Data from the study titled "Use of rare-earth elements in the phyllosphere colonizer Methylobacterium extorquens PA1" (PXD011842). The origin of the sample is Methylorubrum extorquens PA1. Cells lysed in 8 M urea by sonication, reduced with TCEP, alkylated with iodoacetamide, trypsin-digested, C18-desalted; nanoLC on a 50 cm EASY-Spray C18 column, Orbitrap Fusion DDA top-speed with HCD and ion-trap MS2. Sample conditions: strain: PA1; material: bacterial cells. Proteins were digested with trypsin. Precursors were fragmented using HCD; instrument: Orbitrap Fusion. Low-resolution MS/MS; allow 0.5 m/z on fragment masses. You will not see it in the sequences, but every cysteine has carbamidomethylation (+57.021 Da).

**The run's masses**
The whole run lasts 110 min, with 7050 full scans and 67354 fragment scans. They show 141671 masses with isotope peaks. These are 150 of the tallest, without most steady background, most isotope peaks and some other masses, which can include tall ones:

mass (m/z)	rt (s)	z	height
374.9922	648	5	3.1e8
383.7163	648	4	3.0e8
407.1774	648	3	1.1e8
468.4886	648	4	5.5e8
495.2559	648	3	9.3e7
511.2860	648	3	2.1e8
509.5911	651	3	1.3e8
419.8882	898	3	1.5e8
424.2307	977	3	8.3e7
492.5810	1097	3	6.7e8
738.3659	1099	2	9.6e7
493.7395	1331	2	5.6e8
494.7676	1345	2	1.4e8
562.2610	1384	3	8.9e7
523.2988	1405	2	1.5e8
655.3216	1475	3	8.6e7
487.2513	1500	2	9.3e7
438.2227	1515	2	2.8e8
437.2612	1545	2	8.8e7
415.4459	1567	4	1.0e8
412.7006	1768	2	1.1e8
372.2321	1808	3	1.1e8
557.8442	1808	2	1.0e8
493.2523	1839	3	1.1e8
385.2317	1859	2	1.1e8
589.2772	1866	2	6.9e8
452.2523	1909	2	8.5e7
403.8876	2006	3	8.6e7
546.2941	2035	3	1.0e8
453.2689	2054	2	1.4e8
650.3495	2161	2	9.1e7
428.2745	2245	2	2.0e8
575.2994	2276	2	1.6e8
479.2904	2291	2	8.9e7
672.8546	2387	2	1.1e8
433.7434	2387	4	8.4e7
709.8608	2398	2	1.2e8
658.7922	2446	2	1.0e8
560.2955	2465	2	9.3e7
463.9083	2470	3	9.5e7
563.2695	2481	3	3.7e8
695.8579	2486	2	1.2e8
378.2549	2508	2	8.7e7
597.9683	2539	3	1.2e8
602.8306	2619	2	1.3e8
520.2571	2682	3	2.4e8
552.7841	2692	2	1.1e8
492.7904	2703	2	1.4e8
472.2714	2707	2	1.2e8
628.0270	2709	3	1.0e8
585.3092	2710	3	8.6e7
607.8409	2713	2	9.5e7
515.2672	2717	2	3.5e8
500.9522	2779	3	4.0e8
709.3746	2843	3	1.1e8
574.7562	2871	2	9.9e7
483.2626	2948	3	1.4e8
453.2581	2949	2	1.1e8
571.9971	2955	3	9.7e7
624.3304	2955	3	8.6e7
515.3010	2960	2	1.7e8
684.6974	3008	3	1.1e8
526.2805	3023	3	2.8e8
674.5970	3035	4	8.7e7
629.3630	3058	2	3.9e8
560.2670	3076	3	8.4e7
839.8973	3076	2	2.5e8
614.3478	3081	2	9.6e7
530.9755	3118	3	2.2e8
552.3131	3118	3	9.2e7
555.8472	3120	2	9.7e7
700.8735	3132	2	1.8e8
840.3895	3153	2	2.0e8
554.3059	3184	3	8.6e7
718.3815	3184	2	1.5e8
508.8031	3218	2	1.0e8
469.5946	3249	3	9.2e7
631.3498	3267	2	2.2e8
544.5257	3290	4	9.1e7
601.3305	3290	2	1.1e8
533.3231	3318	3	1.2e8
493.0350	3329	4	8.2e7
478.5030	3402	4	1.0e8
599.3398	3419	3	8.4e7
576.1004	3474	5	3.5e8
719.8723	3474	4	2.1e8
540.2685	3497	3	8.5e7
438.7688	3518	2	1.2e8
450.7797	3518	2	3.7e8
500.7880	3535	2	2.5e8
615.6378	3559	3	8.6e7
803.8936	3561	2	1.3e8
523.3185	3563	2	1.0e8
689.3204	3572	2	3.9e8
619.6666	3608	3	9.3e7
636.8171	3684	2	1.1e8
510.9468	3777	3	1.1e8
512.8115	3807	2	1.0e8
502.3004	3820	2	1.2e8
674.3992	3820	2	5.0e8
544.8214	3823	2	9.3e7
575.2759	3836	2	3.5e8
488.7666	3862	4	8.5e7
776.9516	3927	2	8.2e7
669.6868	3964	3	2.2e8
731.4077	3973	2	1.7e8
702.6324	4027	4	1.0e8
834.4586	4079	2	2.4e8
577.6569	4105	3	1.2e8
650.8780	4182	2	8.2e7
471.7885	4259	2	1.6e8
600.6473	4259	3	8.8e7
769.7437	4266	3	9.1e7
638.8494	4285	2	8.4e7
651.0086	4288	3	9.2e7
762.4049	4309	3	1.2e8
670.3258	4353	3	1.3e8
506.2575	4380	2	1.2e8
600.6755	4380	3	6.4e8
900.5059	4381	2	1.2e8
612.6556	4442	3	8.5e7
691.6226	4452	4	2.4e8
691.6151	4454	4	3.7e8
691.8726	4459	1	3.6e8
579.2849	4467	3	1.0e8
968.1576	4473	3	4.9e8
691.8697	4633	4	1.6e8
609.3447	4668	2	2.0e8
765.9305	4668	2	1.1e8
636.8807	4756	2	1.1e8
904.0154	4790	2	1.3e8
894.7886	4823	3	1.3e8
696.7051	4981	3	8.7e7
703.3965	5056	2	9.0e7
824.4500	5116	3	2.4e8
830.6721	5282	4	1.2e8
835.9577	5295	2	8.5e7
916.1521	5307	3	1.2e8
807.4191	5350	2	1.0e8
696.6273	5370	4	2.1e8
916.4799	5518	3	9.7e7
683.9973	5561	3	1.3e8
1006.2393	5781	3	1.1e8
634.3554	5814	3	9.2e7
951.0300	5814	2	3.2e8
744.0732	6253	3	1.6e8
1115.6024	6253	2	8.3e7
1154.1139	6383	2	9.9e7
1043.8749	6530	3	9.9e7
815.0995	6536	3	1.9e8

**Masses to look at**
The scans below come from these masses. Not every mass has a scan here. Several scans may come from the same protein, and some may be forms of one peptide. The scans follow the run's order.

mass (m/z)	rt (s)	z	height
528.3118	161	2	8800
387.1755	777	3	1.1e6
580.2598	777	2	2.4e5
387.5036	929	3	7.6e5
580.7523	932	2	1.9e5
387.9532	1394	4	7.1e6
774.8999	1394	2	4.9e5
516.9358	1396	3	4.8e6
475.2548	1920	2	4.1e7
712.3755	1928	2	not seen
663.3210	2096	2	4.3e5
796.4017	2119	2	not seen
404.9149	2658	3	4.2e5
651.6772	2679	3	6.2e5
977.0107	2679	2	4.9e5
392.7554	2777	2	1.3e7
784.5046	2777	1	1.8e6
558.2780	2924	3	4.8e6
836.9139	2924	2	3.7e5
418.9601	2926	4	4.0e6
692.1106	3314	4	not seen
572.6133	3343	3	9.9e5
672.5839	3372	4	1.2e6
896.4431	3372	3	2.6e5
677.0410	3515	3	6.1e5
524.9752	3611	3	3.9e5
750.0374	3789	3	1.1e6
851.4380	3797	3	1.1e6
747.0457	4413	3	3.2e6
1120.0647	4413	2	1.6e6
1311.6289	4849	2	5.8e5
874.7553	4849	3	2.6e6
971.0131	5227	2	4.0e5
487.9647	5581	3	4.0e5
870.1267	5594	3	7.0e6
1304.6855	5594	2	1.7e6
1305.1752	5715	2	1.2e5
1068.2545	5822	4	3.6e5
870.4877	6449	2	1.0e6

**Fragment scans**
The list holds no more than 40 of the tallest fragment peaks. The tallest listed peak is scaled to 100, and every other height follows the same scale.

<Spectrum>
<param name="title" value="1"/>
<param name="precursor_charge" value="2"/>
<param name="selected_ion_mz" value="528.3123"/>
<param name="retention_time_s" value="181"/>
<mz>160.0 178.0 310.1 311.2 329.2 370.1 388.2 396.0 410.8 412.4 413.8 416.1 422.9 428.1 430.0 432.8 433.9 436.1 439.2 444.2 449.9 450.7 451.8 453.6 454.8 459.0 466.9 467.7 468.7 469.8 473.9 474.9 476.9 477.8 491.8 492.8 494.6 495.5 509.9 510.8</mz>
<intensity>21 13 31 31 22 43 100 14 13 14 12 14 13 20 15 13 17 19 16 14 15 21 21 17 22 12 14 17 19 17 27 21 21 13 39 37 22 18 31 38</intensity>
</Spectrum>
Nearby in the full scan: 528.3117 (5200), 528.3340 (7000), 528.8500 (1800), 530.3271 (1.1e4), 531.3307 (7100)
Ion assignments: none
Putative peptide: none found

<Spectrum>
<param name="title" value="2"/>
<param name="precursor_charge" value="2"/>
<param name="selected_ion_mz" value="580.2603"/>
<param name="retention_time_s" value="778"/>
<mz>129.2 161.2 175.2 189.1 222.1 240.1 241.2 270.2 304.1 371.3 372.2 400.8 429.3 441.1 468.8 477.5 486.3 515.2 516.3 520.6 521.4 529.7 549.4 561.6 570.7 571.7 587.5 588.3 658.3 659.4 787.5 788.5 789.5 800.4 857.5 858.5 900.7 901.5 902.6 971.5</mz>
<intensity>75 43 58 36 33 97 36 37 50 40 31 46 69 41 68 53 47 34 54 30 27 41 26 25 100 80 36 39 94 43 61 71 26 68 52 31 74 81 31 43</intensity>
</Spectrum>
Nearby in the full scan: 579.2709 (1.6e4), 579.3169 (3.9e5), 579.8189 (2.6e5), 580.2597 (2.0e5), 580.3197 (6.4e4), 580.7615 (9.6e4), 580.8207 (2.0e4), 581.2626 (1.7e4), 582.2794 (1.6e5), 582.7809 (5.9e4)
Ion assignments: y6 (800.4), y1 (175.2), y7 (857.5), y2 (304.1), y8++ (486.3), y6++ (400.8), a2 (161.2), y8 (971.5), y3 (441.1), y9++ (529.7), y4 (588.3), b2 (189.1), y7 M+1 (858.5)
Putative peptide: TSNGPDFHER 99%
Protein: Sulfite reductase [NADPH] hemoprotein beta-component (cysI, A9W4X6, Methylorubrum extorquens)

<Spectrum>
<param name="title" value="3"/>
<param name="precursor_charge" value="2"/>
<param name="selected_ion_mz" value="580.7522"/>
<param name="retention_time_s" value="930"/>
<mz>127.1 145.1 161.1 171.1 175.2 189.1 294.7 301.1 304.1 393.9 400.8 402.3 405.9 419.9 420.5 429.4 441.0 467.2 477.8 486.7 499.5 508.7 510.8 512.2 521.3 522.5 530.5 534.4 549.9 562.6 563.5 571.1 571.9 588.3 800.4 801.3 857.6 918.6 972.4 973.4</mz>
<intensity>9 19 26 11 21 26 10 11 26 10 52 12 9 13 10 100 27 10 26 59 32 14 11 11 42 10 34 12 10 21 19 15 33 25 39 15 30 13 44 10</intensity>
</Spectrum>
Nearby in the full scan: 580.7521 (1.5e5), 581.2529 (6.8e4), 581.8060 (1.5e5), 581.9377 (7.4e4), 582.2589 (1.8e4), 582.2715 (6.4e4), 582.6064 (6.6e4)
Relative to scan 2, the neutral mass is about 0.98 Da heavier. Shared peaks include scan 2's b2, y1, y4, y6, y6++ and y8++.
Ion assignments: y7++ or b8++ (429.4), y8++ (486.7), y6++ (400.8), y8 (972.4), y9-H2O++ (521.3), y6 (800.4), y9++ (530.5), prec-H2O++ (571.9), b2 (189.1), a2 (161.1), b3 or y2 (304.1), y4 (588.3), y1 (175.2), y6 M+1 (801.3), b2-H2O (171.1), y8 M+1 (973.4)
Putative peptide: TSN[Deamidated]GPDFHER 99%
Protein: Sulfite reductase [NADPH] hemoprotein beta-component (cysI, A9W4X6, Methylorubrum extorquens)

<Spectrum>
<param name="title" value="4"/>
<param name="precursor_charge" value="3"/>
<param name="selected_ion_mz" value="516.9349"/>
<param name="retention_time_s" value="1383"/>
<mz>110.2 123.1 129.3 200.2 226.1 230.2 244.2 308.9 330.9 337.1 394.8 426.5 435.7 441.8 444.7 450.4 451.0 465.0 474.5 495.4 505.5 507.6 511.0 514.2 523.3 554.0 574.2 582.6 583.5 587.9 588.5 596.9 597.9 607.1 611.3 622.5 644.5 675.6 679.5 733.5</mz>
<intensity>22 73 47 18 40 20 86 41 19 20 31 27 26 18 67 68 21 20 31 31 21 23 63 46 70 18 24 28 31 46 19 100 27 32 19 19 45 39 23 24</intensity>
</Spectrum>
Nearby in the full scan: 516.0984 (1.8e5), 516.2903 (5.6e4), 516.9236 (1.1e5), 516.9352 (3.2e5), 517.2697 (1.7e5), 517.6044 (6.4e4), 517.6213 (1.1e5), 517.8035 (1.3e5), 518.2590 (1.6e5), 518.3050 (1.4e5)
Ion assignments: b12++ (596.9), y2 (244.2), b6 or b11++ (523.3), prec-H2O+++ (511.0), b2 or y1-H2O (129.3), y9++ (514.2), y12++ (675.6), y11++ (607.1), y13+++ (474.5), y7++ (435.7), y6 (733.5), b8 (679.5), H immonium (110.2), b4 (337.1), b7 (622.5), b3 (200.2)
Putative peptide: GAAHGEVGHTQFLPK 99%
Protein: Putative lytic murein transglycosylase (TK0001_5122, A0A2N9AWJ9, Methylorubrum extorquens)

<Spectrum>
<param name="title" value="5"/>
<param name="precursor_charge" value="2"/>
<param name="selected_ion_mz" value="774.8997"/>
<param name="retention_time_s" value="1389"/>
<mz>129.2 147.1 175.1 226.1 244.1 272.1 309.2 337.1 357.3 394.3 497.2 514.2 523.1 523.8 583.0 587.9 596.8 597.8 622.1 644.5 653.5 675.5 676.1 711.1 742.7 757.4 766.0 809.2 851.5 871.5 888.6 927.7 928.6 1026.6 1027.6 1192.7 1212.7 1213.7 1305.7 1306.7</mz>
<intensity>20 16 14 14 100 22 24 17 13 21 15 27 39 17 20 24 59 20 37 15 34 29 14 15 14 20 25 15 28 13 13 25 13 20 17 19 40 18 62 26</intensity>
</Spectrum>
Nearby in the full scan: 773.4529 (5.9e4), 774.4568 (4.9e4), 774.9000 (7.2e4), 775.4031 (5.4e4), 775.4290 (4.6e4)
The same neutral mass as scan 4, in a different charge state and at about the same time. Recurring here: scan 4's b4, b7, b12++, y2 and y12++.
Ion assignments: y2 (244.1), b13 (1305.7), b12++ (596.8), y11 (1212.7), b6 (523.1), b7 (622.1), b13++ (653.5), y12++ (675.5), b13 M+1 (1306.7), prec-H2O++ (766.0), y8 (927.7), a4 (309.2), b5 (394.3), b2 or y1-H2O (129.2), y9 (1026.6), b12 (1192.7), y11 M+1 (1213.7), b4 (337.1), y1 (147.1), y13++ (711.1), y2-H2O (226.1), y8 M+1 (928.6), y3 (357.3)
Putative peptide: GAAHGEVGHTQFLPK 99%
Protein: Putative lytic murein transglycosylase (TK0001_5122, A0A2N9AWJ9, Methylorubrum extorquens)

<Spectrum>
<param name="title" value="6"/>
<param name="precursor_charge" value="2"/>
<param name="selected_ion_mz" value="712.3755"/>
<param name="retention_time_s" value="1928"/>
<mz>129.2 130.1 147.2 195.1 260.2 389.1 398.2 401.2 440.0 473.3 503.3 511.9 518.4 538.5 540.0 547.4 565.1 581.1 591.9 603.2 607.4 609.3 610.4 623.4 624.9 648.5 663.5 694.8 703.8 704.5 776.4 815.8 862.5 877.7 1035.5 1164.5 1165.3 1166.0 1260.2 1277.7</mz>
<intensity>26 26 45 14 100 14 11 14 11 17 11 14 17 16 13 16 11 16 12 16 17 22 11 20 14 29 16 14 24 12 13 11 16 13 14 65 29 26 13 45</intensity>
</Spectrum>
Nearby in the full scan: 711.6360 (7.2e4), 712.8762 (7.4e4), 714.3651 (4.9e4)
Ion assignments: y2 (260.2), b10 (1164.5), b11 (1277.7), y1 (147.2), y6 (648.5), y1-H2O (129.2), b9++ (518.4), y8 (862.5), y5 (547.4), b9 (1035.5), b6 (776.4)
Putative peptide: LYREDVTASEIK 99%
Protein: Sulfite reductase [NADPH] hemoprotein beta-component (cysI, A9W4X6, Methylorubrum extorquens)

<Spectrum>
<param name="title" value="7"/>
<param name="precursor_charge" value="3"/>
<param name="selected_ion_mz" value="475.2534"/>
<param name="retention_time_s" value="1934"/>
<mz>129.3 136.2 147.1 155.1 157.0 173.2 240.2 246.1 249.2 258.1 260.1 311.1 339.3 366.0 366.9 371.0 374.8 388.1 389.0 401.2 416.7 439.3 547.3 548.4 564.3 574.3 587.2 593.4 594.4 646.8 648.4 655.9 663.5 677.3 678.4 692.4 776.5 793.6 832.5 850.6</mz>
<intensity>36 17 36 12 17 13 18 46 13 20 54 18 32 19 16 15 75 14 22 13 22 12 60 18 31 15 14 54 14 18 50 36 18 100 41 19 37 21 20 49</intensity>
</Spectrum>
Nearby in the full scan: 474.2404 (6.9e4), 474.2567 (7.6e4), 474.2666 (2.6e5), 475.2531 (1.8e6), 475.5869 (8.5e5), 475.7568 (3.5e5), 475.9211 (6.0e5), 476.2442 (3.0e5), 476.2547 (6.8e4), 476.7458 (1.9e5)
Same neutral mass as scan 6, in a different charge state and at about the same time. Recurring here: scan 6's b6, y1, y2, y5 and y6.
Ion assignments: b5 (677.3), y5 (547.3), y2 (260.1), y6 (648.4), b5 M+1 (678.4), b6 (776.5), y11++ (655.9), y1 (147.1), b5++ (339.3), b6++ (389.0), y11-H2O++ (646.8), y5 M+1 (548.4), Y immonium (136.2), a2 (249.2), b7++ (439.3)
Putative peptide: LYREDVTASEIK 99%
Protein: Sulfite reductase [NADPH] hemoprotein beta-component (cysI, A9W4X6, Methylorubrum extorquens)

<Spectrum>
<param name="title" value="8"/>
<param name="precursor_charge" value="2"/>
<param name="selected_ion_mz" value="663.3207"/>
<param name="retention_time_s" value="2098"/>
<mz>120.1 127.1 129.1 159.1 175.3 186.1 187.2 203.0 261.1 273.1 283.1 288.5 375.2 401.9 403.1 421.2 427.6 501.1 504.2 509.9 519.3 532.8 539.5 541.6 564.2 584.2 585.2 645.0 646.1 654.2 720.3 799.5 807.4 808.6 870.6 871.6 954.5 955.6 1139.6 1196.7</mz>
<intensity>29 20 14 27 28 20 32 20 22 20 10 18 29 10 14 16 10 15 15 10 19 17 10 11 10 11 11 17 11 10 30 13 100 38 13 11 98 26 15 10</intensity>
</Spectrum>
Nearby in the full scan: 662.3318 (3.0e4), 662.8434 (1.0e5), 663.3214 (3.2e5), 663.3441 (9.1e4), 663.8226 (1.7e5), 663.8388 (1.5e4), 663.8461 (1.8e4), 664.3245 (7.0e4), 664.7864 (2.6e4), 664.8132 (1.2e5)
Ion assignments: y7 (807.4), y8 (954.5), b2 (187.2), y6 (720.3), F immonium (120.1), y3 (375.2), y1 (175.3), a2 (159.1), y8 M+1 (955.6), b5 (519.3), y2 (288.5), y4 (504.2), y10 (1139.6), prec-H2O++ (654.2)
Putative peptide: VSGQFSSEESLR 99%
Protein: Efflux RND transporter permease subunit (KEC54_24260, A0AAX3WFM4, Methylorubrum extorquens)

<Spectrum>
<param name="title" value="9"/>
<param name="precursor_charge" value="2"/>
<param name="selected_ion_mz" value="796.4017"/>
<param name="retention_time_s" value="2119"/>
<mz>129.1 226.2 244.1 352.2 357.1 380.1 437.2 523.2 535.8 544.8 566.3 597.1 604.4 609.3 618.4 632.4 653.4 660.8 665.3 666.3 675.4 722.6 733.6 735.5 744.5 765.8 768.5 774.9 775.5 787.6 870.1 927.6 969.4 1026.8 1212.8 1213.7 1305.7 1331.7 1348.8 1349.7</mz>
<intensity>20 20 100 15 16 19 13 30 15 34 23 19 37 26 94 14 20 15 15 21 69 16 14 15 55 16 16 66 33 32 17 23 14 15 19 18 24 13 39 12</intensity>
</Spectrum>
Compared with scan 5, the neutral mass is about 43.00 Da heavier. Recurring here: that scan's y2, y3, y8, y9, y11 and y12++. Shifted by that mass, divided by the ion's charge: that scan's b4 to 380.1, b5 to 437.2, b6 to 566.3, b7 to 665.3, b12++ to 618.4.
Ion assignments: y2 (244.1), b12++ (618.4), y12++ (675.4), b13 (1348.8), b11++ (544.8), prec-H2O++ (787.6), b6 (566.3), y8 (927.6), y1-H2O (129.1), y2-H2O (226.2), b4 (380.1), y11 (1212.8), y11 M+1 (1213.7), y3 (357.1), b8 (722.6), y9 (1026.8), a4 (352.2), b7 (665.3), y5 (632.4), y6 (733.6), b13-NH3 or y12-H2O (1331.7), b5 (437.2)
Putative peptide: [Carbamyl]-GAAHGEVGHTQFLPK 70%
Protein: Putative lytic murein transglycosylase (TK0001_5122, A0A2N9AWJ9, Methylorubrum extorquens), if the peptide is right

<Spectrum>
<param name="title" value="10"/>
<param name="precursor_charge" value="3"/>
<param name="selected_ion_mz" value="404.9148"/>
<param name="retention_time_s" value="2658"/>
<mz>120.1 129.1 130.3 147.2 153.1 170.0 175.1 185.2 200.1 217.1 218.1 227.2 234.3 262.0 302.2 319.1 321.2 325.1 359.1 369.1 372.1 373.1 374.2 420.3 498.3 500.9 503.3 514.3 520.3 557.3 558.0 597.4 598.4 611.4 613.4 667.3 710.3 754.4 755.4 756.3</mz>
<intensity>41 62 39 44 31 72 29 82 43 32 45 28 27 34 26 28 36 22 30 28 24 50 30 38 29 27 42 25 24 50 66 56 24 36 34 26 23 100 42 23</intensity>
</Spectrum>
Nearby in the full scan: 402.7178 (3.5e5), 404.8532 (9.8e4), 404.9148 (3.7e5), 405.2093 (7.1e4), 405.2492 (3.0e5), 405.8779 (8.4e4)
Ion assignments: a2 or b3++ (185.2), y1-H2O (129.1), b5 (597.4), y6++ (373.1), y9++ (557.3), y1 (147.2), y4 (503.3), y2 (262.0), b3 (369.1), y8++ (500.9), y9+++ or y3-H2O (372.1), b5 M+1 (598.4), b6 (710.3)
Putative peptide: VLRVEILQDK 99%
Protein: Efflux RND transporter permease subunit (KEC54_24260, A0AAX3WFM4, Methylorubrum extorquens)

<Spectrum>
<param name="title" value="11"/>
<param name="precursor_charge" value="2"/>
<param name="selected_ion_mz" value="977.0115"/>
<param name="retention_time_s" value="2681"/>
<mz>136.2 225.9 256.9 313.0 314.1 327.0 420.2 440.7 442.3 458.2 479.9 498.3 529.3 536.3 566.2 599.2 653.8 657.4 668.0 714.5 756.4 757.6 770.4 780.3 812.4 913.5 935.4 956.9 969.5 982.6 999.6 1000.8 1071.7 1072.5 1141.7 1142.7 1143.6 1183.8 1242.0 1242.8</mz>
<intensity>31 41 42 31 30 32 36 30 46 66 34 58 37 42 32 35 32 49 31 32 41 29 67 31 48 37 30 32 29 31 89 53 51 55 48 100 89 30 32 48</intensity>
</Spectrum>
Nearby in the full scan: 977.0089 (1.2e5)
Ion assignments: y10 (999.6), y4 (458.2), y10 M+1 (1000.8), y6 (657.4), b8 (812.4), y12 (1141.7), y7 (756.4), y5 (529.3)
Putative peptide: ALQSQNAVAASGVVQAGPER 90%
Protein: Efflux RND transporter permease subunit (KEC54_24260, A0AAX3WFM4, Methylorubrum extorquens)

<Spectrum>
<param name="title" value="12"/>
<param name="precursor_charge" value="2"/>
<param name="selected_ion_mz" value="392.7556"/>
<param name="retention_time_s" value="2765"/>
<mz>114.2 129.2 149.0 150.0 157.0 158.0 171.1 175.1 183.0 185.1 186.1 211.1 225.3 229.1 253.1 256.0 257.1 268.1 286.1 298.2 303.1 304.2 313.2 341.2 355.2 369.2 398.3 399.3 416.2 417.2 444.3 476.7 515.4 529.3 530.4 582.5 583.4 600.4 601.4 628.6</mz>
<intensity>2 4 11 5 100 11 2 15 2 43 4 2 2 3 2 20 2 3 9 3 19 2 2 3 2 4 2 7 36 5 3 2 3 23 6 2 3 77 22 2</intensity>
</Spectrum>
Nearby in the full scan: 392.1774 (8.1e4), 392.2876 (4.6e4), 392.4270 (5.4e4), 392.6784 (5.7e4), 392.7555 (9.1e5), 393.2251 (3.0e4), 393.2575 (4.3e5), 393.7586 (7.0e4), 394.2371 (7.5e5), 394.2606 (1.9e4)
Ion assignments: a2 or y1-H2O (157.0), y6 (600.4), b2 (185.1), y4 (416.2), y5 (529.3), y6 M+1 (601.4), b3 (256.0), y3 (303.1), y1 (175.1), y3-NH3 (286.1), y4-NH3 (399.3), y5 M+1 (530.4), y4 M+1 (417.2), b4 (369.2), y6-NH3 (583.4), y2-NH3 (229.1)
Putative peptide: AIALLGAR 99%
Protein: Putative lytic murein transglycosylase (TK0001_5122, A0A2N9AWJ9, Methylorubrum extorquens)

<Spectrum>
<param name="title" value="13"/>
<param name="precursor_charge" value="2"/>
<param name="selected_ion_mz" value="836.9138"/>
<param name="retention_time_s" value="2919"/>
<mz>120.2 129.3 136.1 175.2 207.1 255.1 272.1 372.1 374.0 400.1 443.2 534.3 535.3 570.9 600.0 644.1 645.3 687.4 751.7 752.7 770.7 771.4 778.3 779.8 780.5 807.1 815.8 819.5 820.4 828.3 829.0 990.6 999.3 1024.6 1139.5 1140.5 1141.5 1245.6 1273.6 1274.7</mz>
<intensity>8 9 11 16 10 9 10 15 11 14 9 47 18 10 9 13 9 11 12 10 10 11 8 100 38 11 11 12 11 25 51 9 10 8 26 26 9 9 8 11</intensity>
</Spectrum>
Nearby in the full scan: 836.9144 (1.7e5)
Ion assignments: y13++ (779.8), y4 (534.3), b10 (1139.5), y4 M+1 (535.3), y1 (175.2), a3 (372.1), b3 (400.1), b7 (820.4), b2 (272.1), b2-NH3 (255.1), y8 (990.6), F immonium (120.2), y11 (1273.6)
Putative peptide: DRQPGEHFGDFVIR 99%
Protein: Sulfite reductase [NADPH] hemoprotein beta-component (cysI, A9W4X6, Methylorubrum extorquens)

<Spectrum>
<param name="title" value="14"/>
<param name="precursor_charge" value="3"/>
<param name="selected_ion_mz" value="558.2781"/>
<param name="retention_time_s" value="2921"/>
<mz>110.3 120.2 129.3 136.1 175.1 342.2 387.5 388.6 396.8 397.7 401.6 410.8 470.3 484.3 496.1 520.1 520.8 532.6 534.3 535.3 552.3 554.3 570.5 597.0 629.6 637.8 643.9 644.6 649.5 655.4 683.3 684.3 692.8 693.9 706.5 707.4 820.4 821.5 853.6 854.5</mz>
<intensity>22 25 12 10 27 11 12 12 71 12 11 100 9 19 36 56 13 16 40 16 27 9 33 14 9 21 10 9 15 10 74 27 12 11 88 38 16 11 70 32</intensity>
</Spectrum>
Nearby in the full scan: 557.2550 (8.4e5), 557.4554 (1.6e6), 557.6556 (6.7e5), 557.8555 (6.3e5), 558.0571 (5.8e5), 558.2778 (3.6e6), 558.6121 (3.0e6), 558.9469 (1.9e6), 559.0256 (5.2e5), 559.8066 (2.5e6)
Same neutral mass as scan 13, in a different charge state and at about the same time. Shared peaks include scan 13's b7, y1 and y4.
Ion assignments: b7++ (410.8), y6 (706.5), b6 (683.3), y7 (853.6), y13+++ (520.1), y4 (534.3), y6 M+1 (707.4), y8++ (496.1), b10++ (570.5), y7 M+1 (854.5), b6 M+1 (684.3), y1 (175.1), F immonium (120.2), H immonium (110.3), y11++ (637.8), b8++ (484.3), y4 M+1 (535.3), b7 (820.4), y5 (649.5), y3 (387.5), b6++ or b9+++ (342.2), b7 M+1 (821.5), b11++ (643.9), a6 (655.4), b5 (554.3)
Putative peptide: DRQPGEHFGDFVIR 99%
Protein: Sulfite reductase [NADPH] hemoprotein beta-component (cysI, A9W4X6, Methylorubrum extorquens)

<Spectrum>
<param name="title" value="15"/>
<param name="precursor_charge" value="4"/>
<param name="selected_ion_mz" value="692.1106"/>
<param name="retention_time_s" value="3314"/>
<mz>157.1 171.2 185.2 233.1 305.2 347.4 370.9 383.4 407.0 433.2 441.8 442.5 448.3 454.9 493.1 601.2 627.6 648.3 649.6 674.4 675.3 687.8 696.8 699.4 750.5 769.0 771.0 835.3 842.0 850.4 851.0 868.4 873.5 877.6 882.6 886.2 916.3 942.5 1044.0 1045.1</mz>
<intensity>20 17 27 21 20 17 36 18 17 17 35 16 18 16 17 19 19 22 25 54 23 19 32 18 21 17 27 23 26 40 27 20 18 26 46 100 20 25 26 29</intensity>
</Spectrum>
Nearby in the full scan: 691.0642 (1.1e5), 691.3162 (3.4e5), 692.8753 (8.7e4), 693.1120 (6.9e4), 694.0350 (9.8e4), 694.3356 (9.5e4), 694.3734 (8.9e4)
Ion assignments: y17++ (886.2), y6 (674.4), b10 (882.6), y16++ (850.4), b8++ (370.9), b10++ (441.8), y18++ (942.5), y6 M+1 (675.3), prec-H2O++++ (687.8), y13++ (699.4)
Putative peptide: GRASPASLAALANTSYSTATISADRGQK 90%
Protein: Putative lytic murein transglycosylase (TK0001_5122, A0A2N9AWJ9, Methylorubrum extorquens)

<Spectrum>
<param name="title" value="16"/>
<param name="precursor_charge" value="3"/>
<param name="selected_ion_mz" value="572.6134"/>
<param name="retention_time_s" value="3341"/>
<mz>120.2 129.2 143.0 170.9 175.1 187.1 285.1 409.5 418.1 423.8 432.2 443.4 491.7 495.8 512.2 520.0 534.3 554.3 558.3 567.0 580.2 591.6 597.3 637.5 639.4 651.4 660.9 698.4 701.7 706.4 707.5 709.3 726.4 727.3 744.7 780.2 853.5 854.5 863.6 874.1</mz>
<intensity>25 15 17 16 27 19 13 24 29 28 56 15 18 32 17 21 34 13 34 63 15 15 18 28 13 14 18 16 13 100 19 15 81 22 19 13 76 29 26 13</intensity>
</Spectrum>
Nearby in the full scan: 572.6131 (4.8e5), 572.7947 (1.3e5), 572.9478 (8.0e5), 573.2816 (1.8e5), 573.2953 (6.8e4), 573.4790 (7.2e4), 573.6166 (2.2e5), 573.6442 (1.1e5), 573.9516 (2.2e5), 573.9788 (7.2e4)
Relative to scan 14, the neutral mass is about 43.01 Da heavier. Shared peaks include scan 14's y1, y6, y7, y8++, y11++ and y13+++. Moved by the same mass, divided by the ion's charge: that scan's b5 to 597.3, b6 to 726.4, b7++ to 432.2.
Ion assignments: y6 (706.4), b6 (726.4), y7 (853.5), prec-H2O+++ (567.0), b7++ (432.2), y4 or b9++ (534.3), y8++ (495.8), y7 M+1 (854.5), y11++ (637.5), y1 (175.1), F immonium (120.2), b6 M+1 (727.3), y13+++ (520.0), y6 M+1 (707.5), b5 (597.3), a4 (512.2), b6-NH3 (709.3), y12++ (701.7)
Putative peptide: [Carbamyl]-DRQPGEHFGDFVIR 70%
Protein: Sulfite reductase [NADPH] hemoprotein beta-component (cysI, A9W4X6, Methylorubrum extorquens), if the peptide is right

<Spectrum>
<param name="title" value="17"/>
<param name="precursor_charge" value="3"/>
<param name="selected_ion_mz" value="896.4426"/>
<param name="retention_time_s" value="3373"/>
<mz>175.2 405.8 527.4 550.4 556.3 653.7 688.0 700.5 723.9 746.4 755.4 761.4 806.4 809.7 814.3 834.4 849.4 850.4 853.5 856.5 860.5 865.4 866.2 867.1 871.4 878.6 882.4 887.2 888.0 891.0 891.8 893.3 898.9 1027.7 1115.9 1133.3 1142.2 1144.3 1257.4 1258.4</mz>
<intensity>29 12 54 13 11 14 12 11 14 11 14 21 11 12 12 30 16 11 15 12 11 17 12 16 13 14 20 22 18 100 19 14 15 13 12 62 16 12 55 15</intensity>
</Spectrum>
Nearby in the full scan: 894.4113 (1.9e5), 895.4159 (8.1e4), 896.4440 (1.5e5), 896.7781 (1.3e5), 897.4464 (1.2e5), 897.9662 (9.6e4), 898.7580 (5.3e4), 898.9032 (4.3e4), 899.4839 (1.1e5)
Ion assignments: b24++ (1257.4), y10++ (527.4), b8 (834.4), y1 (175.2), b9-H2O (887.2), y21+++ (761.4), b16-H2O++ or y8-H2O (865.4), b12++ (653.7), b22++ (1144.3), b21++ (1115.9), y15++ (814.3)
Putative peptide: STGCPNGCARPFISEIGLVGRGPER 90%
Protein: Sulfite reductase [NADPH] hemoprotein beta-component (cysI, A9W4X6, Methylorubrum extorquens)

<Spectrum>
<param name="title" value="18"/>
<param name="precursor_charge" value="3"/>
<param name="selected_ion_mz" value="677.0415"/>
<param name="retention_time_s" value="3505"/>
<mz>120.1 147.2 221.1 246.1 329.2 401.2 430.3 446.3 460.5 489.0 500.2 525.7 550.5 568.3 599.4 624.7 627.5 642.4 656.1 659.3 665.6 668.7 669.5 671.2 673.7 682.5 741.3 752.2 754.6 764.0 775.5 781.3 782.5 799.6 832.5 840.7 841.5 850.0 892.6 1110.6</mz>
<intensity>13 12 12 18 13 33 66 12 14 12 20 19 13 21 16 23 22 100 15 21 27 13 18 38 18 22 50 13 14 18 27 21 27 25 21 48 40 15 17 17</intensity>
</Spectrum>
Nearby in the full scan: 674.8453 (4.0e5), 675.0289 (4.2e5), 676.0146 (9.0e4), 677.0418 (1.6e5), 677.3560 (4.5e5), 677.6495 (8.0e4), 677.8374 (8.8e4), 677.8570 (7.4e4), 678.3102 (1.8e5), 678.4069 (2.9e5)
Ion assignments: prec-H2O+++ (671.2), b7 (782.5), b14++ (799.6), y11++ or b11++ (624.7), b12++ (682.5), b10++ (568.3), y7 (781.3), b6 (669.5), b13++ (764.0), y16-H2O++ (892.6), y10 (1110.6), b15++ (850.0), b8++ (460.5), y1 (147.2)
Putative peptide: RAILTNLHTDLDYATLAK 99%
Protein: MBL fold metallo-hydrolase (KEC54_23470, A0AAX3WFM1, Methylorubrum extorquens)

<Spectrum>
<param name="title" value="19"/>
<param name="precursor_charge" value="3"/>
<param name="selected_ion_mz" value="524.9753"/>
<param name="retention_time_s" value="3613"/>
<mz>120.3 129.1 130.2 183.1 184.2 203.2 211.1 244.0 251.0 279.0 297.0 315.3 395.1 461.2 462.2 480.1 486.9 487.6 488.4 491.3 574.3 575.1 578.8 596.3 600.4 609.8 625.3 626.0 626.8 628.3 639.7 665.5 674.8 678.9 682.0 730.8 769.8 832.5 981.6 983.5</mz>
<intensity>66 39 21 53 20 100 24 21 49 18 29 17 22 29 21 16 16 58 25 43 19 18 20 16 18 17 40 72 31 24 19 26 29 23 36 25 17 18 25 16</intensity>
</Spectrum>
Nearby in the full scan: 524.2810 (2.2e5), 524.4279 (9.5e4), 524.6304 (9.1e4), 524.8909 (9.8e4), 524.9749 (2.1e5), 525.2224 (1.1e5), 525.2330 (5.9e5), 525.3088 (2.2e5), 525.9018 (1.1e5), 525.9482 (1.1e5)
Ion assignments: y14+++ or y4 (487.6), a2 (183.1), b10-H2O++ (491.3), y12++ (625.3), y1-H2O (129.1), y13++ (682.0), b13++ (665.5), b10-H2O (981.6), y14++ (730.8), b2 (211.1), y2 (244.0), y5 (574.3), b5 (480.1)
Putative peptide: LPIGVGIHLVSDQPK 99%
Protein: Efflux RND transporter permease subunit (KEC54_24260, A0AAX3WFM4, Methylorubrum extorquens)

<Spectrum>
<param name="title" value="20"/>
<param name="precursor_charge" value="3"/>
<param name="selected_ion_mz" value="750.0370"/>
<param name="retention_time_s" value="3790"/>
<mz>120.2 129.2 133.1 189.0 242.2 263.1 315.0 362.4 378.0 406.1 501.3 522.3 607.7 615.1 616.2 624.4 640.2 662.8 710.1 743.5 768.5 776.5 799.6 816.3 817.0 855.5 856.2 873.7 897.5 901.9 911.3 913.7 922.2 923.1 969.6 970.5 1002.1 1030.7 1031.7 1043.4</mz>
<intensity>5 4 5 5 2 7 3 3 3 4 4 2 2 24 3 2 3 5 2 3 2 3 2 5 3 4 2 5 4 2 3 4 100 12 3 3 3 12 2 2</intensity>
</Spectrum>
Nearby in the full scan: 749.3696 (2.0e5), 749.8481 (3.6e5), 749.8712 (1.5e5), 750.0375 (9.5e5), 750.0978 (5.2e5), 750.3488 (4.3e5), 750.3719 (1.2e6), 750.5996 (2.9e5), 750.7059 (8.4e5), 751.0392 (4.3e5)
Ion assignments: y17++ (922.2), y17+++ (615.1), y19++ (1030.7), F immonium (120.2), b2 (189.0), y16++ (873.7), b4 (406.1), y5 (501.3), y18++ (1002.1), y7 (743.5), b10-H2O (1043.4)
Putative peptide: STGCPNGCARPFISEIGLVGR 90%
Protein: Sulfite reductase [NADPH] hemoprotein beta-component (cysI, A9W4X6, Methylorubrum extorquens)

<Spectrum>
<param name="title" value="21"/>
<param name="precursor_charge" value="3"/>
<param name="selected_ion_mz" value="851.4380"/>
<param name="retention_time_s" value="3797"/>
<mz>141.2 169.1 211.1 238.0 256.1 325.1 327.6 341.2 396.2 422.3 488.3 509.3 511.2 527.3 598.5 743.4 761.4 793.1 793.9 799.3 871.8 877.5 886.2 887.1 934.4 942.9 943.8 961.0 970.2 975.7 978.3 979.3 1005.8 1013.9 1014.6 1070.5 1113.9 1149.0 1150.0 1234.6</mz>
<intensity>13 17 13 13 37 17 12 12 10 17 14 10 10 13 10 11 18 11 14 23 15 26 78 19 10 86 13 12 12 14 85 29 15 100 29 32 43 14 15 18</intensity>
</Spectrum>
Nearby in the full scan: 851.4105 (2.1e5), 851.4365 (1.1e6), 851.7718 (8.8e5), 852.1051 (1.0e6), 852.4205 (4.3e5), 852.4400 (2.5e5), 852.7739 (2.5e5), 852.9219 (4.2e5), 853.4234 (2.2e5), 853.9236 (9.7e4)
Ion assignments: y20++ (1013.9), y18++ (942.9), y19++ (978.3), y17++ (886.2), y22++ (1113.9), b3 (256.1), y21++ (1070.5), y7 (761.4), y12 (1234.6), b21++ (975.7), y23++ (1149.0), y4 (488.3), b6 (527.3), b3-H2O (238.0), b5-H2O (396.2), b6-H2O (509.3)
Putative peptide: ASPASLAALANTSYSTATISADRGQK 90%
Protein: Putative lytic murein transglycosylase (TK0001_5122, A0A2N9AWJ9, Methylorubrum extorquens)

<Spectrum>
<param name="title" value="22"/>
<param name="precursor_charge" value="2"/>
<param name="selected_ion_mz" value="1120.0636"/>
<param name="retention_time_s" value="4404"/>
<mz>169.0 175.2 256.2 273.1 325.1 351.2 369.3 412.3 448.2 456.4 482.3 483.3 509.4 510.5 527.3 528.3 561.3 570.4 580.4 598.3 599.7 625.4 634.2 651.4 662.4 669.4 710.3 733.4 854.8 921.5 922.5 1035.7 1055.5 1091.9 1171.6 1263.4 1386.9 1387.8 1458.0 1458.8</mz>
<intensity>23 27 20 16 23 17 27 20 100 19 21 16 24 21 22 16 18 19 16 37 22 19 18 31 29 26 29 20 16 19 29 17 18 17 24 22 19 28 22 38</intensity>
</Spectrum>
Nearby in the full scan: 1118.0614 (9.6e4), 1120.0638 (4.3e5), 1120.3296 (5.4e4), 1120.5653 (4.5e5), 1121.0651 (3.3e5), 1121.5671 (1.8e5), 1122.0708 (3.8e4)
Relative to scan 21, the neutral mass is about 313.18 Da lighter. The peaks in common include that scan's b3 and b6. Shifted by that mass: that scan's y4 to 175.2 (y1 here), y7 to 448.2 (y4 here), y12 to 921.5 (y9 here).
Ion assignments: y4 (448.2), b7 (598.3), b8-H2O (651.4), y6 (662.4), b15-H2O (1387.8), y1 (175.2), b8 (669.4), y11 (1171.6), b6-H2O (509.4), b6 (527.3), y7 (733.4), b3 (256.2), y9 (921.5), a7 (570.4), y5 (561.3), b7-H2O (580.4), y2-NH3 (273.1)
Putative peptide: ASPASLAALANTSYSTATISADR 99%
Protein: Putative lytic murein transglycosylase (TK0001_5122, A0A2N9AWJ9, Methylorubrum extorquens)

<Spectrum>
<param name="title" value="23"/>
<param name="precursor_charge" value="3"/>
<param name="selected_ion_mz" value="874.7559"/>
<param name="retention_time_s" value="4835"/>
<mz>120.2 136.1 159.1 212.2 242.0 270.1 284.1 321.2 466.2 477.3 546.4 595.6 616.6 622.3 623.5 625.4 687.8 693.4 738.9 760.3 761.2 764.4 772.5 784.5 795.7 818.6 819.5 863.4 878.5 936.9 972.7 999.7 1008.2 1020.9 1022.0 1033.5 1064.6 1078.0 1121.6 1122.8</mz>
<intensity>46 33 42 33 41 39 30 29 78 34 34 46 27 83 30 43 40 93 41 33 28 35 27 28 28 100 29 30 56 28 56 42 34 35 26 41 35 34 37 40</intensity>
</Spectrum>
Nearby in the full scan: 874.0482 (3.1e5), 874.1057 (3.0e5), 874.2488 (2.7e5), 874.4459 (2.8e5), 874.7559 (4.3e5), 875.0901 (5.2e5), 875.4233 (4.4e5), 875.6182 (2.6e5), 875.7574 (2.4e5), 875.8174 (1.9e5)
Ion assignments: y6 (693.4), y5 (622.3), y3 (466.2), y8 (878.5), F immonium (120.2), b12++ (595.6), y11++ (625.4), W immonium (159.1), b14++ (687.8), y10 (1121.6), y7 (764.4), y9 (1064.6), b5 (477.3), b8 (760.3), Y immonium (136.1), a4 (321.2)
Putative peptide: GAGYQPGEPNFAAIQGWNAAGVYQR 90%
Protein: Putative lytic murein transglycosylase (TK0001_5122, A0A2N9AWJ9, Methylorubrum extorquens)

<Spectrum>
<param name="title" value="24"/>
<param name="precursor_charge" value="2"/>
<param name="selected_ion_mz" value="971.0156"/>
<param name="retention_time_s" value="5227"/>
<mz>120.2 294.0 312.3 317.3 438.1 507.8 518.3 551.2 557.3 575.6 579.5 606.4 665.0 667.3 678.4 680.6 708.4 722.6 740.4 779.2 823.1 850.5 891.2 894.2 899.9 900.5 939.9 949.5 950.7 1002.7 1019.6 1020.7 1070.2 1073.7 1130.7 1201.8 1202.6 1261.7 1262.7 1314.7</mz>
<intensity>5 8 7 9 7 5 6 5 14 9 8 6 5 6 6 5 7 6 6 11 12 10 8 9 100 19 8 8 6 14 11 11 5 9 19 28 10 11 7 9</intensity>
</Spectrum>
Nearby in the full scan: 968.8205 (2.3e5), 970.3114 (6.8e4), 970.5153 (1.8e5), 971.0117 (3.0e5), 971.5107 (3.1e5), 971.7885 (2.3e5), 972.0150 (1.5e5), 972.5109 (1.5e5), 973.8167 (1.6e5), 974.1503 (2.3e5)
Ion assignments: y13 (1201.8), y12 (1130.7), y10 (1002.7), y13 M+1 (1202.6), b9-H2O (850.5), y14 (1314.7), y11 (1073.7), y5 (579.5), b7 (740.4), b7-H2O (722.6), y6 (678.4), F immonium (120.2)
Putative peptide: ADEPLTIAGAGGPIVADAFR 90%
Protein: MBL fold metallo-hydrolase (KEC54_23470, A0AAX3WFM1, Methylorubrum extorquens)

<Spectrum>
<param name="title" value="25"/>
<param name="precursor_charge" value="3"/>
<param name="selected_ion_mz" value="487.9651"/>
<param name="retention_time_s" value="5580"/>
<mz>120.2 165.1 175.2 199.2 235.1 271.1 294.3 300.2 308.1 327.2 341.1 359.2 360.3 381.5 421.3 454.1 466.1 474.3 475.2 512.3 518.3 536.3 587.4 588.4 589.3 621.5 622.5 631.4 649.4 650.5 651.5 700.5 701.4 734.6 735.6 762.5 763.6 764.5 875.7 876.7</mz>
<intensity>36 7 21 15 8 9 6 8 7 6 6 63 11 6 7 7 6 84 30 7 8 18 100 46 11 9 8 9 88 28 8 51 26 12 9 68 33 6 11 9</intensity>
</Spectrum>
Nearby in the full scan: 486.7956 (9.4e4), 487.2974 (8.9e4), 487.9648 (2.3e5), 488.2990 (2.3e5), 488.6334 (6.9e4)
Ion assignments: y5 (587.4), b6 (649.4), y4 (474.3), b7 (762.5), y3 (359.2), y6 (700.5), y5 M+1 (588.4), b7 M+1 (763.6), y4 M+1 (475.2), b6 M+1 (650.5), y6 M+1 (701.4), y1 (175.2), b5 (536.3), b8 (875.7), y3 M+1 (360.3), b6-H2O (631.4), b5-H2O (518.3), b4 (421.3), y9-H2O++ (512.3), y5++ (294.3)
Putative peptide: LHGLDLLIIDALR 99%
Protein: MBL fold metallo-hydrolase (KEC54_23470, A0AAX3WFM1, Methylorubrum extorquens)

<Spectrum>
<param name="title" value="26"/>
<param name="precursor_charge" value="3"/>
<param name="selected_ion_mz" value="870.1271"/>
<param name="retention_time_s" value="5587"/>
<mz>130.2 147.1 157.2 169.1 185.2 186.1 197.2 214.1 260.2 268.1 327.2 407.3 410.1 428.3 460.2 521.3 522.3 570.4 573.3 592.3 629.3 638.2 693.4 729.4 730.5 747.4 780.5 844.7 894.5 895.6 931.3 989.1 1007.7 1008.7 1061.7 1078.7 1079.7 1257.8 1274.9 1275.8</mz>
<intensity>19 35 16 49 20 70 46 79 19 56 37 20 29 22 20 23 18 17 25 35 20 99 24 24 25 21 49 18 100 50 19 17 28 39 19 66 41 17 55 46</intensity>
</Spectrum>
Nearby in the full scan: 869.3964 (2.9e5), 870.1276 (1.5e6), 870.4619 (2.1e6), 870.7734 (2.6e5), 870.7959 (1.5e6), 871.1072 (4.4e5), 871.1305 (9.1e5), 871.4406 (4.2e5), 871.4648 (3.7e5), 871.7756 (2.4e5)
Ion assignments: y8 (894.5), b2 (214.1), a2 (186.1), y10 (1078.7), y12 (1274.9), y8 M+1 (895.6), y7 (780.5), y12 M+1 (1275.8), y10 M+1 (1079.7), b3 (327.2), y5 (592.3), y1 (147.1), y9 (1007.7), b5-H2O (573.3), y6 (693.4), b7-H2O (729.4), y4 (521.3), b4 (428.3), b7 (747.4), y3 (407.3), b11 (1061.7), y2 (260.2), y1-NH3 (130.2)
Putative peptide: NVLTYGVGGSLDSAPVALNSTANFLK 99%
Protein: Putative lytic murein transglycosylase (TK0001_5122, A0A2N9AWJ9, Methylorubrum extorquens)

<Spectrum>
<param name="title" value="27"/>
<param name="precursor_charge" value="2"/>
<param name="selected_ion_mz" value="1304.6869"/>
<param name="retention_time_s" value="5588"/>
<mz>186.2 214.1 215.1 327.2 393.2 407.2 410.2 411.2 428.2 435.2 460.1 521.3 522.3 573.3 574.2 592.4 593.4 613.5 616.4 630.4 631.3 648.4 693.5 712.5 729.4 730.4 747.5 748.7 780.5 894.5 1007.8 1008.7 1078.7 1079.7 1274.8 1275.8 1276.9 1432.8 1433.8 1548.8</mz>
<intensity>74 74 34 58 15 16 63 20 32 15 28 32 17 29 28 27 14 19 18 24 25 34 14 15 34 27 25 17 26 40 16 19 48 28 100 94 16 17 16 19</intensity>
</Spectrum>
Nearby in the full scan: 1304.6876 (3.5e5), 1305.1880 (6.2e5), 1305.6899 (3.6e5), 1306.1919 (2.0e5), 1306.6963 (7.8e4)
Same neutral mass as scan 26, in a different charge state and at about the same time. Recurring here: scan 26's y3, y4, y5, y6, y7, y8, y10 and y12.
Ion assignments: y12 (1274.8), y12 M+1 (1275.8), a2 (186.2), b2 (214.1), b4-H2O (410.2), b3 (327.2), y10 (1078.7), y8 (894.5), b7-H2O (729.4), b6 (648.4), b4 (428.2), y4 (521.3), b5-H2O (573.3), y10 M+1 (1079.7), y5 (592.4), y7 (780.5), b7 (747.5), b6-NH3 (631.3), b6-H2O (630.4), y14 (1432.8), y3 (407.2), y14 M+1 (1433.8), y6 (693.5)
Putative peptide: NVLTYGVGGSLDSAPVALNSTANFLK 99%
Protein: Putative lytic murein transglycosylase (TK0001_5122, A0A2N9AWJ9, Methylorubrum extorquens)

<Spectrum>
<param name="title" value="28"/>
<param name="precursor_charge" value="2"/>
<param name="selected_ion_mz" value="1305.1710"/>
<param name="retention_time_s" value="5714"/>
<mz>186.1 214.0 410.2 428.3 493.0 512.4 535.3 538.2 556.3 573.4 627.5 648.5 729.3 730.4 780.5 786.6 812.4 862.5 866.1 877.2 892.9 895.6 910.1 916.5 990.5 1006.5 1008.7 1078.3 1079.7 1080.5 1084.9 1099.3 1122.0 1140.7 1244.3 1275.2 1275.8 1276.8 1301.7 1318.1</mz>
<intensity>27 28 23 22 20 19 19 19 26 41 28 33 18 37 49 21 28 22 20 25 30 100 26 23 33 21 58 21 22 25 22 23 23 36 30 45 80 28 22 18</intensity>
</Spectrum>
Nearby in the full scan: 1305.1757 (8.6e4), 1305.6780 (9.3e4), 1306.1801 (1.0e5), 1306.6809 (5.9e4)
Relative to scan 26, this peptide measures about 0.97 Da heavier. Recurring here: that scan's b2, b4 and y7.
Ion assignments: y8 (895.6), y12 (1275.8), y9 (1008.7), y7 (780.5), b5-H2O (573.4), b7-NH3 (730.4), b6 (648.5), b2 (214.0), y12 M+1 (1276.8), a2 (186.1), b4-H2O (410.2), b4 (428.3), y10 (1079.7), b8-H2O (786.6), y17-H2O++ (866.1), b7-H2O (729.3)
Putative peptide: NVLTYGVGGSLDSAPVALN[Deamidated]STANFLK 85%
Protein: Putative lytic murein transglycosylase (TK0001_5122, A0A2N9AWJ9, Methylorubrum extorquens)

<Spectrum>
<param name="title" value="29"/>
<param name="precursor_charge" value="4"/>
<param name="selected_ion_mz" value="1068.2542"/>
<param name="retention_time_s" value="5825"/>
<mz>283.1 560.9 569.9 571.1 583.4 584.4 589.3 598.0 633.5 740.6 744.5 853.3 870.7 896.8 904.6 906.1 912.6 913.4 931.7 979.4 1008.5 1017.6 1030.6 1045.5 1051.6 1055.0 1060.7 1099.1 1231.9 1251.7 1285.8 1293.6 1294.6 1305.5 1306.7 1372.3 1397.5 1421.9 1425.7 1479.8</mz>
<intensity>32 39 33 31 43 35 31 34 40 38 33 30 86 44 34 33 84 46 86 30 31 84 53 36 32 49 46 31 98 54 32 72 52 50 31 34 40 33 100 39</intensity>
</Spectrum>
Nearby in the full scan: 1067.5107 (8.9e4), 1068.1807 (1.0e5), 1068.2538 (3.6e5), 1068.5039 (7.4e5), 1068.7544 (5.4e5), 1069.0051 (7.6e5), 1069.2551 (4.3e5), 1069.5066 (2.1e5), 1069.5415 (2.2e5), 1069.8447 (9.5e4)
Ion assignments: y25+++ (931.7), y9 (1017.6), b8 (912.6), b24++ or b12 (1293.6), y11 (1251.7), b8 M+1 (913.4), y5 (583.4), y29+++ (1045.5), b11++ (598.0), b13 (1421.9)
Putative peptide: LGDIQHTFPQGVQGPSFNDEFGDVYGNVYAFTADGLTHR 90%
Protein: Efflux RND transporter permease subunit (KEC54_24260, A0AAX3WFM4, Methylorubrum extorquens)

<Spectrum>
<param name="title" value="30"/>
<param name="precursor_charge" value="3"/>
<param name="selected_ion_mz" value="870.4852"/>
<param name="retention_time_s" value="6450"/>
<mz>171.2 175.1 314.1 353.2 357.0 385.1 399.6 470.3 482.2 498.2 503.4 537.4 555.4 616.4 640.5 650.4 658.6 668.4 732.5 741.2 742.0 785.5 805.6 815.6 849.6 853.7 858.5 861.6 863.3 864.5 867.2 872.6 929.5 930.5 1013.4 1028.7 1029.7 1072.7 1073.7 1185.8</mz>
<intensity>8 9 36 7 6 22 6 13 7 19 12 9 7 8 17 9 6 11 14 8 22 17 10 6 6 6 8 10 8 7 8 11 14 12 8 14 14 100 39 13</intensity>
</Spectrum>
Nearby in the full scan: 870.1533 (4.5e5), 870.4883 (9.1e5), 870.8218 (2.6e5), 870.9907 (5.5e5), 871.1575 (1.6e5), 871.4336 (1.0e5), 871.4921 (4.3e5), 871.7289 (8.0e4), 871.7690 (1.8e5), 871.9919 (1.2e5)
Ion assignments: b15-H2O++ (732.5), y10 (1028.7), y9 (929.5), y4 (503.4), y8 (872.6), y1 (175.1), y5 (616.4), b5-NH3 (482.2), y7 (815.6)
Putative peptide: QLGVTSQDIAGILNAVVGGQAITQVR as its M+1 isotope 75%; or QLGVTSQDIAGILN[Deamidated]AVVGGQAITQVR 5%
Protein: Efflux RND transporter permease subunit (KEC54_24260, A0AAX3WFM4, Methylorubrum extorquens)

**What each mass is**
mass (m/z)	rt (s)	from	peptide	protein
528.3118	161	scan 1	unlabelled	-
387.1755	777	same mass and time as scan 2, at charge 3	TSNGPDFHER	cysI
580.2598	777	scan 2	TSNGPDFHER	cysI
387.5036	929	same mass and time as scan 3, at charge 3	TSN[Deamidated]GPDFHER	cysI
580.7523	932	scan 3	TSN[Deamidated]GPDFHER	cysI
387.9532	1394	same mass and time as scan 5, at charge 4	GAAHGEVGHTQFLPK	Putative lytic murein transglycosylase (A0A2N9AWJ9)
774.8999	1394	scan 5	GAAHGEVGHTQFLPK	Putative lytic murein transglycosylase (A0A2N9AWJ9)
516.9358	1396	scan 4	GAAHGEVGHTQFLPK	Putative lytic murein transglycosylase (A0A2N9AWJ9)
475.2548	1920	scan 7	LYREDVTASEIK	cysI
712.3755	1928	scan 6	LYREDVTASEIK	cysI
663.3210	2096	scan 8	VSGQFSSEESLR	Efflux RND transporter permease subunit (A0AAX3WFM4)
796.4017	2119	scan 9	[Carbamyl]-GAAHGEVGHTQFLPK (uncertain)	Putative lytic murein transglycosylase (A0A2N9AWJ9), if the peptide is right
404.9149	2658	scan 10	VLRVEILQDK	Efflux RND transporter permease subunit (A0AAX3WFM4)
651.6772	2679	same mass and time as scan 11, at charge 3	ALQSQNAVAASGVVQAGPER	Efflux RND transporter permease subunit (A0AAX3WFM4)
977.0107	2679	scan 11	ALQSQNAVAASGVVQAGPER	Efflux RND transporter permease subunit (A0AAX3WFM4)
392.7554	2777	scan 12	AIALLGAR	Putative lytic murein transglycosylase (A0A2N9AWJ9)
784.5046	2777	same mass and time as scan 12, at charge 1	AIALLGAR	Putative lytic murein transglycosylase (A0A2N9AWJ9)
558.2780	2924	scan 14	DRQPGEHFGDFVIR	cysI
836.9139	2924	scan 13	DRQPGEHFGDFVIR	cysI
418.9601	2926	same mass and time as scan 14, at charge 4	DRQPGEHFGDFVIR	cysI
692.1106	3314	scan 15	GRASPASLAALANTSYSTATISADRGQK	Putative lytic murein transglycosylase (A0A2N9AWJ9)
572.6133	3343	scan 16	[Carbamyl]-DRQPGEHFGDFVIR (uncertain)	cysI, if the peptide is right
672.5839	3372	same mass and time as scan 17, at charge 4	STGCPNGCARPFISEIGLVGRGPER	cysI
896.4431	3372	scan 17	STGCPNGCARPFISEIGLVGRGPER	cysI
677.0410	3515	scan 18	RAILTNLHTDLDYATLAK	MBL fold metallo-hydrolase (A0AAX3WFM1)
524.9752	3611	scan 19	LPIGVGIHLVSDQPK	Efflux RND transporter permease subunit (A0AAX3WFM4)
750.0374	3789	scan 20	STGCPNGCARPFISEIGLVGR	cysI
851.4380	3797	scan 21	ASPASLAALANTSYSTATISADRGQK	Putative lytic murein transglycosylase (A0A2N9AWJ9)
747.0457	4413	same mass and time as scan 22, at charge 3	ASPASLAALANTSYSTATISADR	Putative lytic murein transglycosylase (A0A2N9AWJ9)
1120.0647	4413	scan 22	ASPASLAALANTSYSTATISADR	Putative lytic murein transglycosylase (A0A2N9AWJ9)
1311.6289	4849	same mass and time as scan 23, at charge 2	GAGYQPGEPNFAAIQGWNAAGVYQR	Putative lytic murein transglycosylase (A0A2N9AWJ9)
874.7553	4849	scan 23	GAGYQPGEPNFAAIQGWNAAGVYQR	Putative lytic murein transglycosylase (A0A2N9AWJ9)
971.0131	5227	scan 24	ADEPLTIAGAGGPIVADAFR	MBL fold metallo-hydrolase (A0AAX3WFM1)
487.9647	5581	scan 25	LHGLDLLIIDALR	MBL fold metallo-hydrolase (A0AAX3WFM1)
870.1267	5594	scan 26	NVLTYGVGGSLDSAPVALNSTANFLK	Putative lytic murein transglycosylase (A0A2N9AWJ9)
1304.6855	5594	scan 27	NVLTYGVGGSLDSAPVALNSTANFLK	Putative lytic murein transglycosylase (A0A2N9AWJ9)
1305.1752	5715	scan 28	NVLTYGVGGSLDSAPVALN[Deamidated]STANFLK	Putative lytic murein transglycosylase (A0A2N9AWJ9)
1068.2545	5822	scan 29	LGDIQHTFPQGVQGPSFNDEFGDVYGNVYAFTADGLTHR	Efflux RND transporter permease subunit (A0AAX3WFM4)
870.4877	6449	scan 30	QLGVTSQDIAGILNAVVGGQAITQVR as its M+1 isotope (uncertain)	Efflux RND transporter permease subunit (A0AAX3WFM4)

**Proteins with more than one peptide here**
- Scans 2, 3, 6, 7, 13, 14, 17 and 20: 5 peptides of Sulfite reductase [NADPH] hemoprotein beta-component (cysI, A9W4X6, Methylorubrum extorquens). These scans cover residues 511-535, 552-563, 576-589 and 596-605 of its 612 residues. Scan 16 may belong here too.
- Scans 4, 5, 12, 15, 21, 22, 23, 26, 27 and 28: 7 peptides of Putative lytic murein transglycosylase (TK0001_5122, A0A2N9AWJ9, Methylorubrum extorquens). These scans cover residues 50-77, 182-222 and 229-261 of its 265 residues. Scan 9 may belong here too.
- Scans 8, 10, 11, 19, 29 and 30: 6 peptides of Efflux RND transporter permease subunit (KEC54_24260, A0AAX3WFM4, Methylorubrum extorquens). These scans cover residues 118-156, 210-229, 234-245, 314-328, 704-713 and 716-741 of its 1020 residues.
- Scans 18, 24 and 25: 3 peptides of MBL fold metallo-hydrolase (KEC54_23470, A0AAX3WFM1, Methylorubrum extorquens). These scans cover residues 148-167, 200-212 and 236-253 of its 272 residues.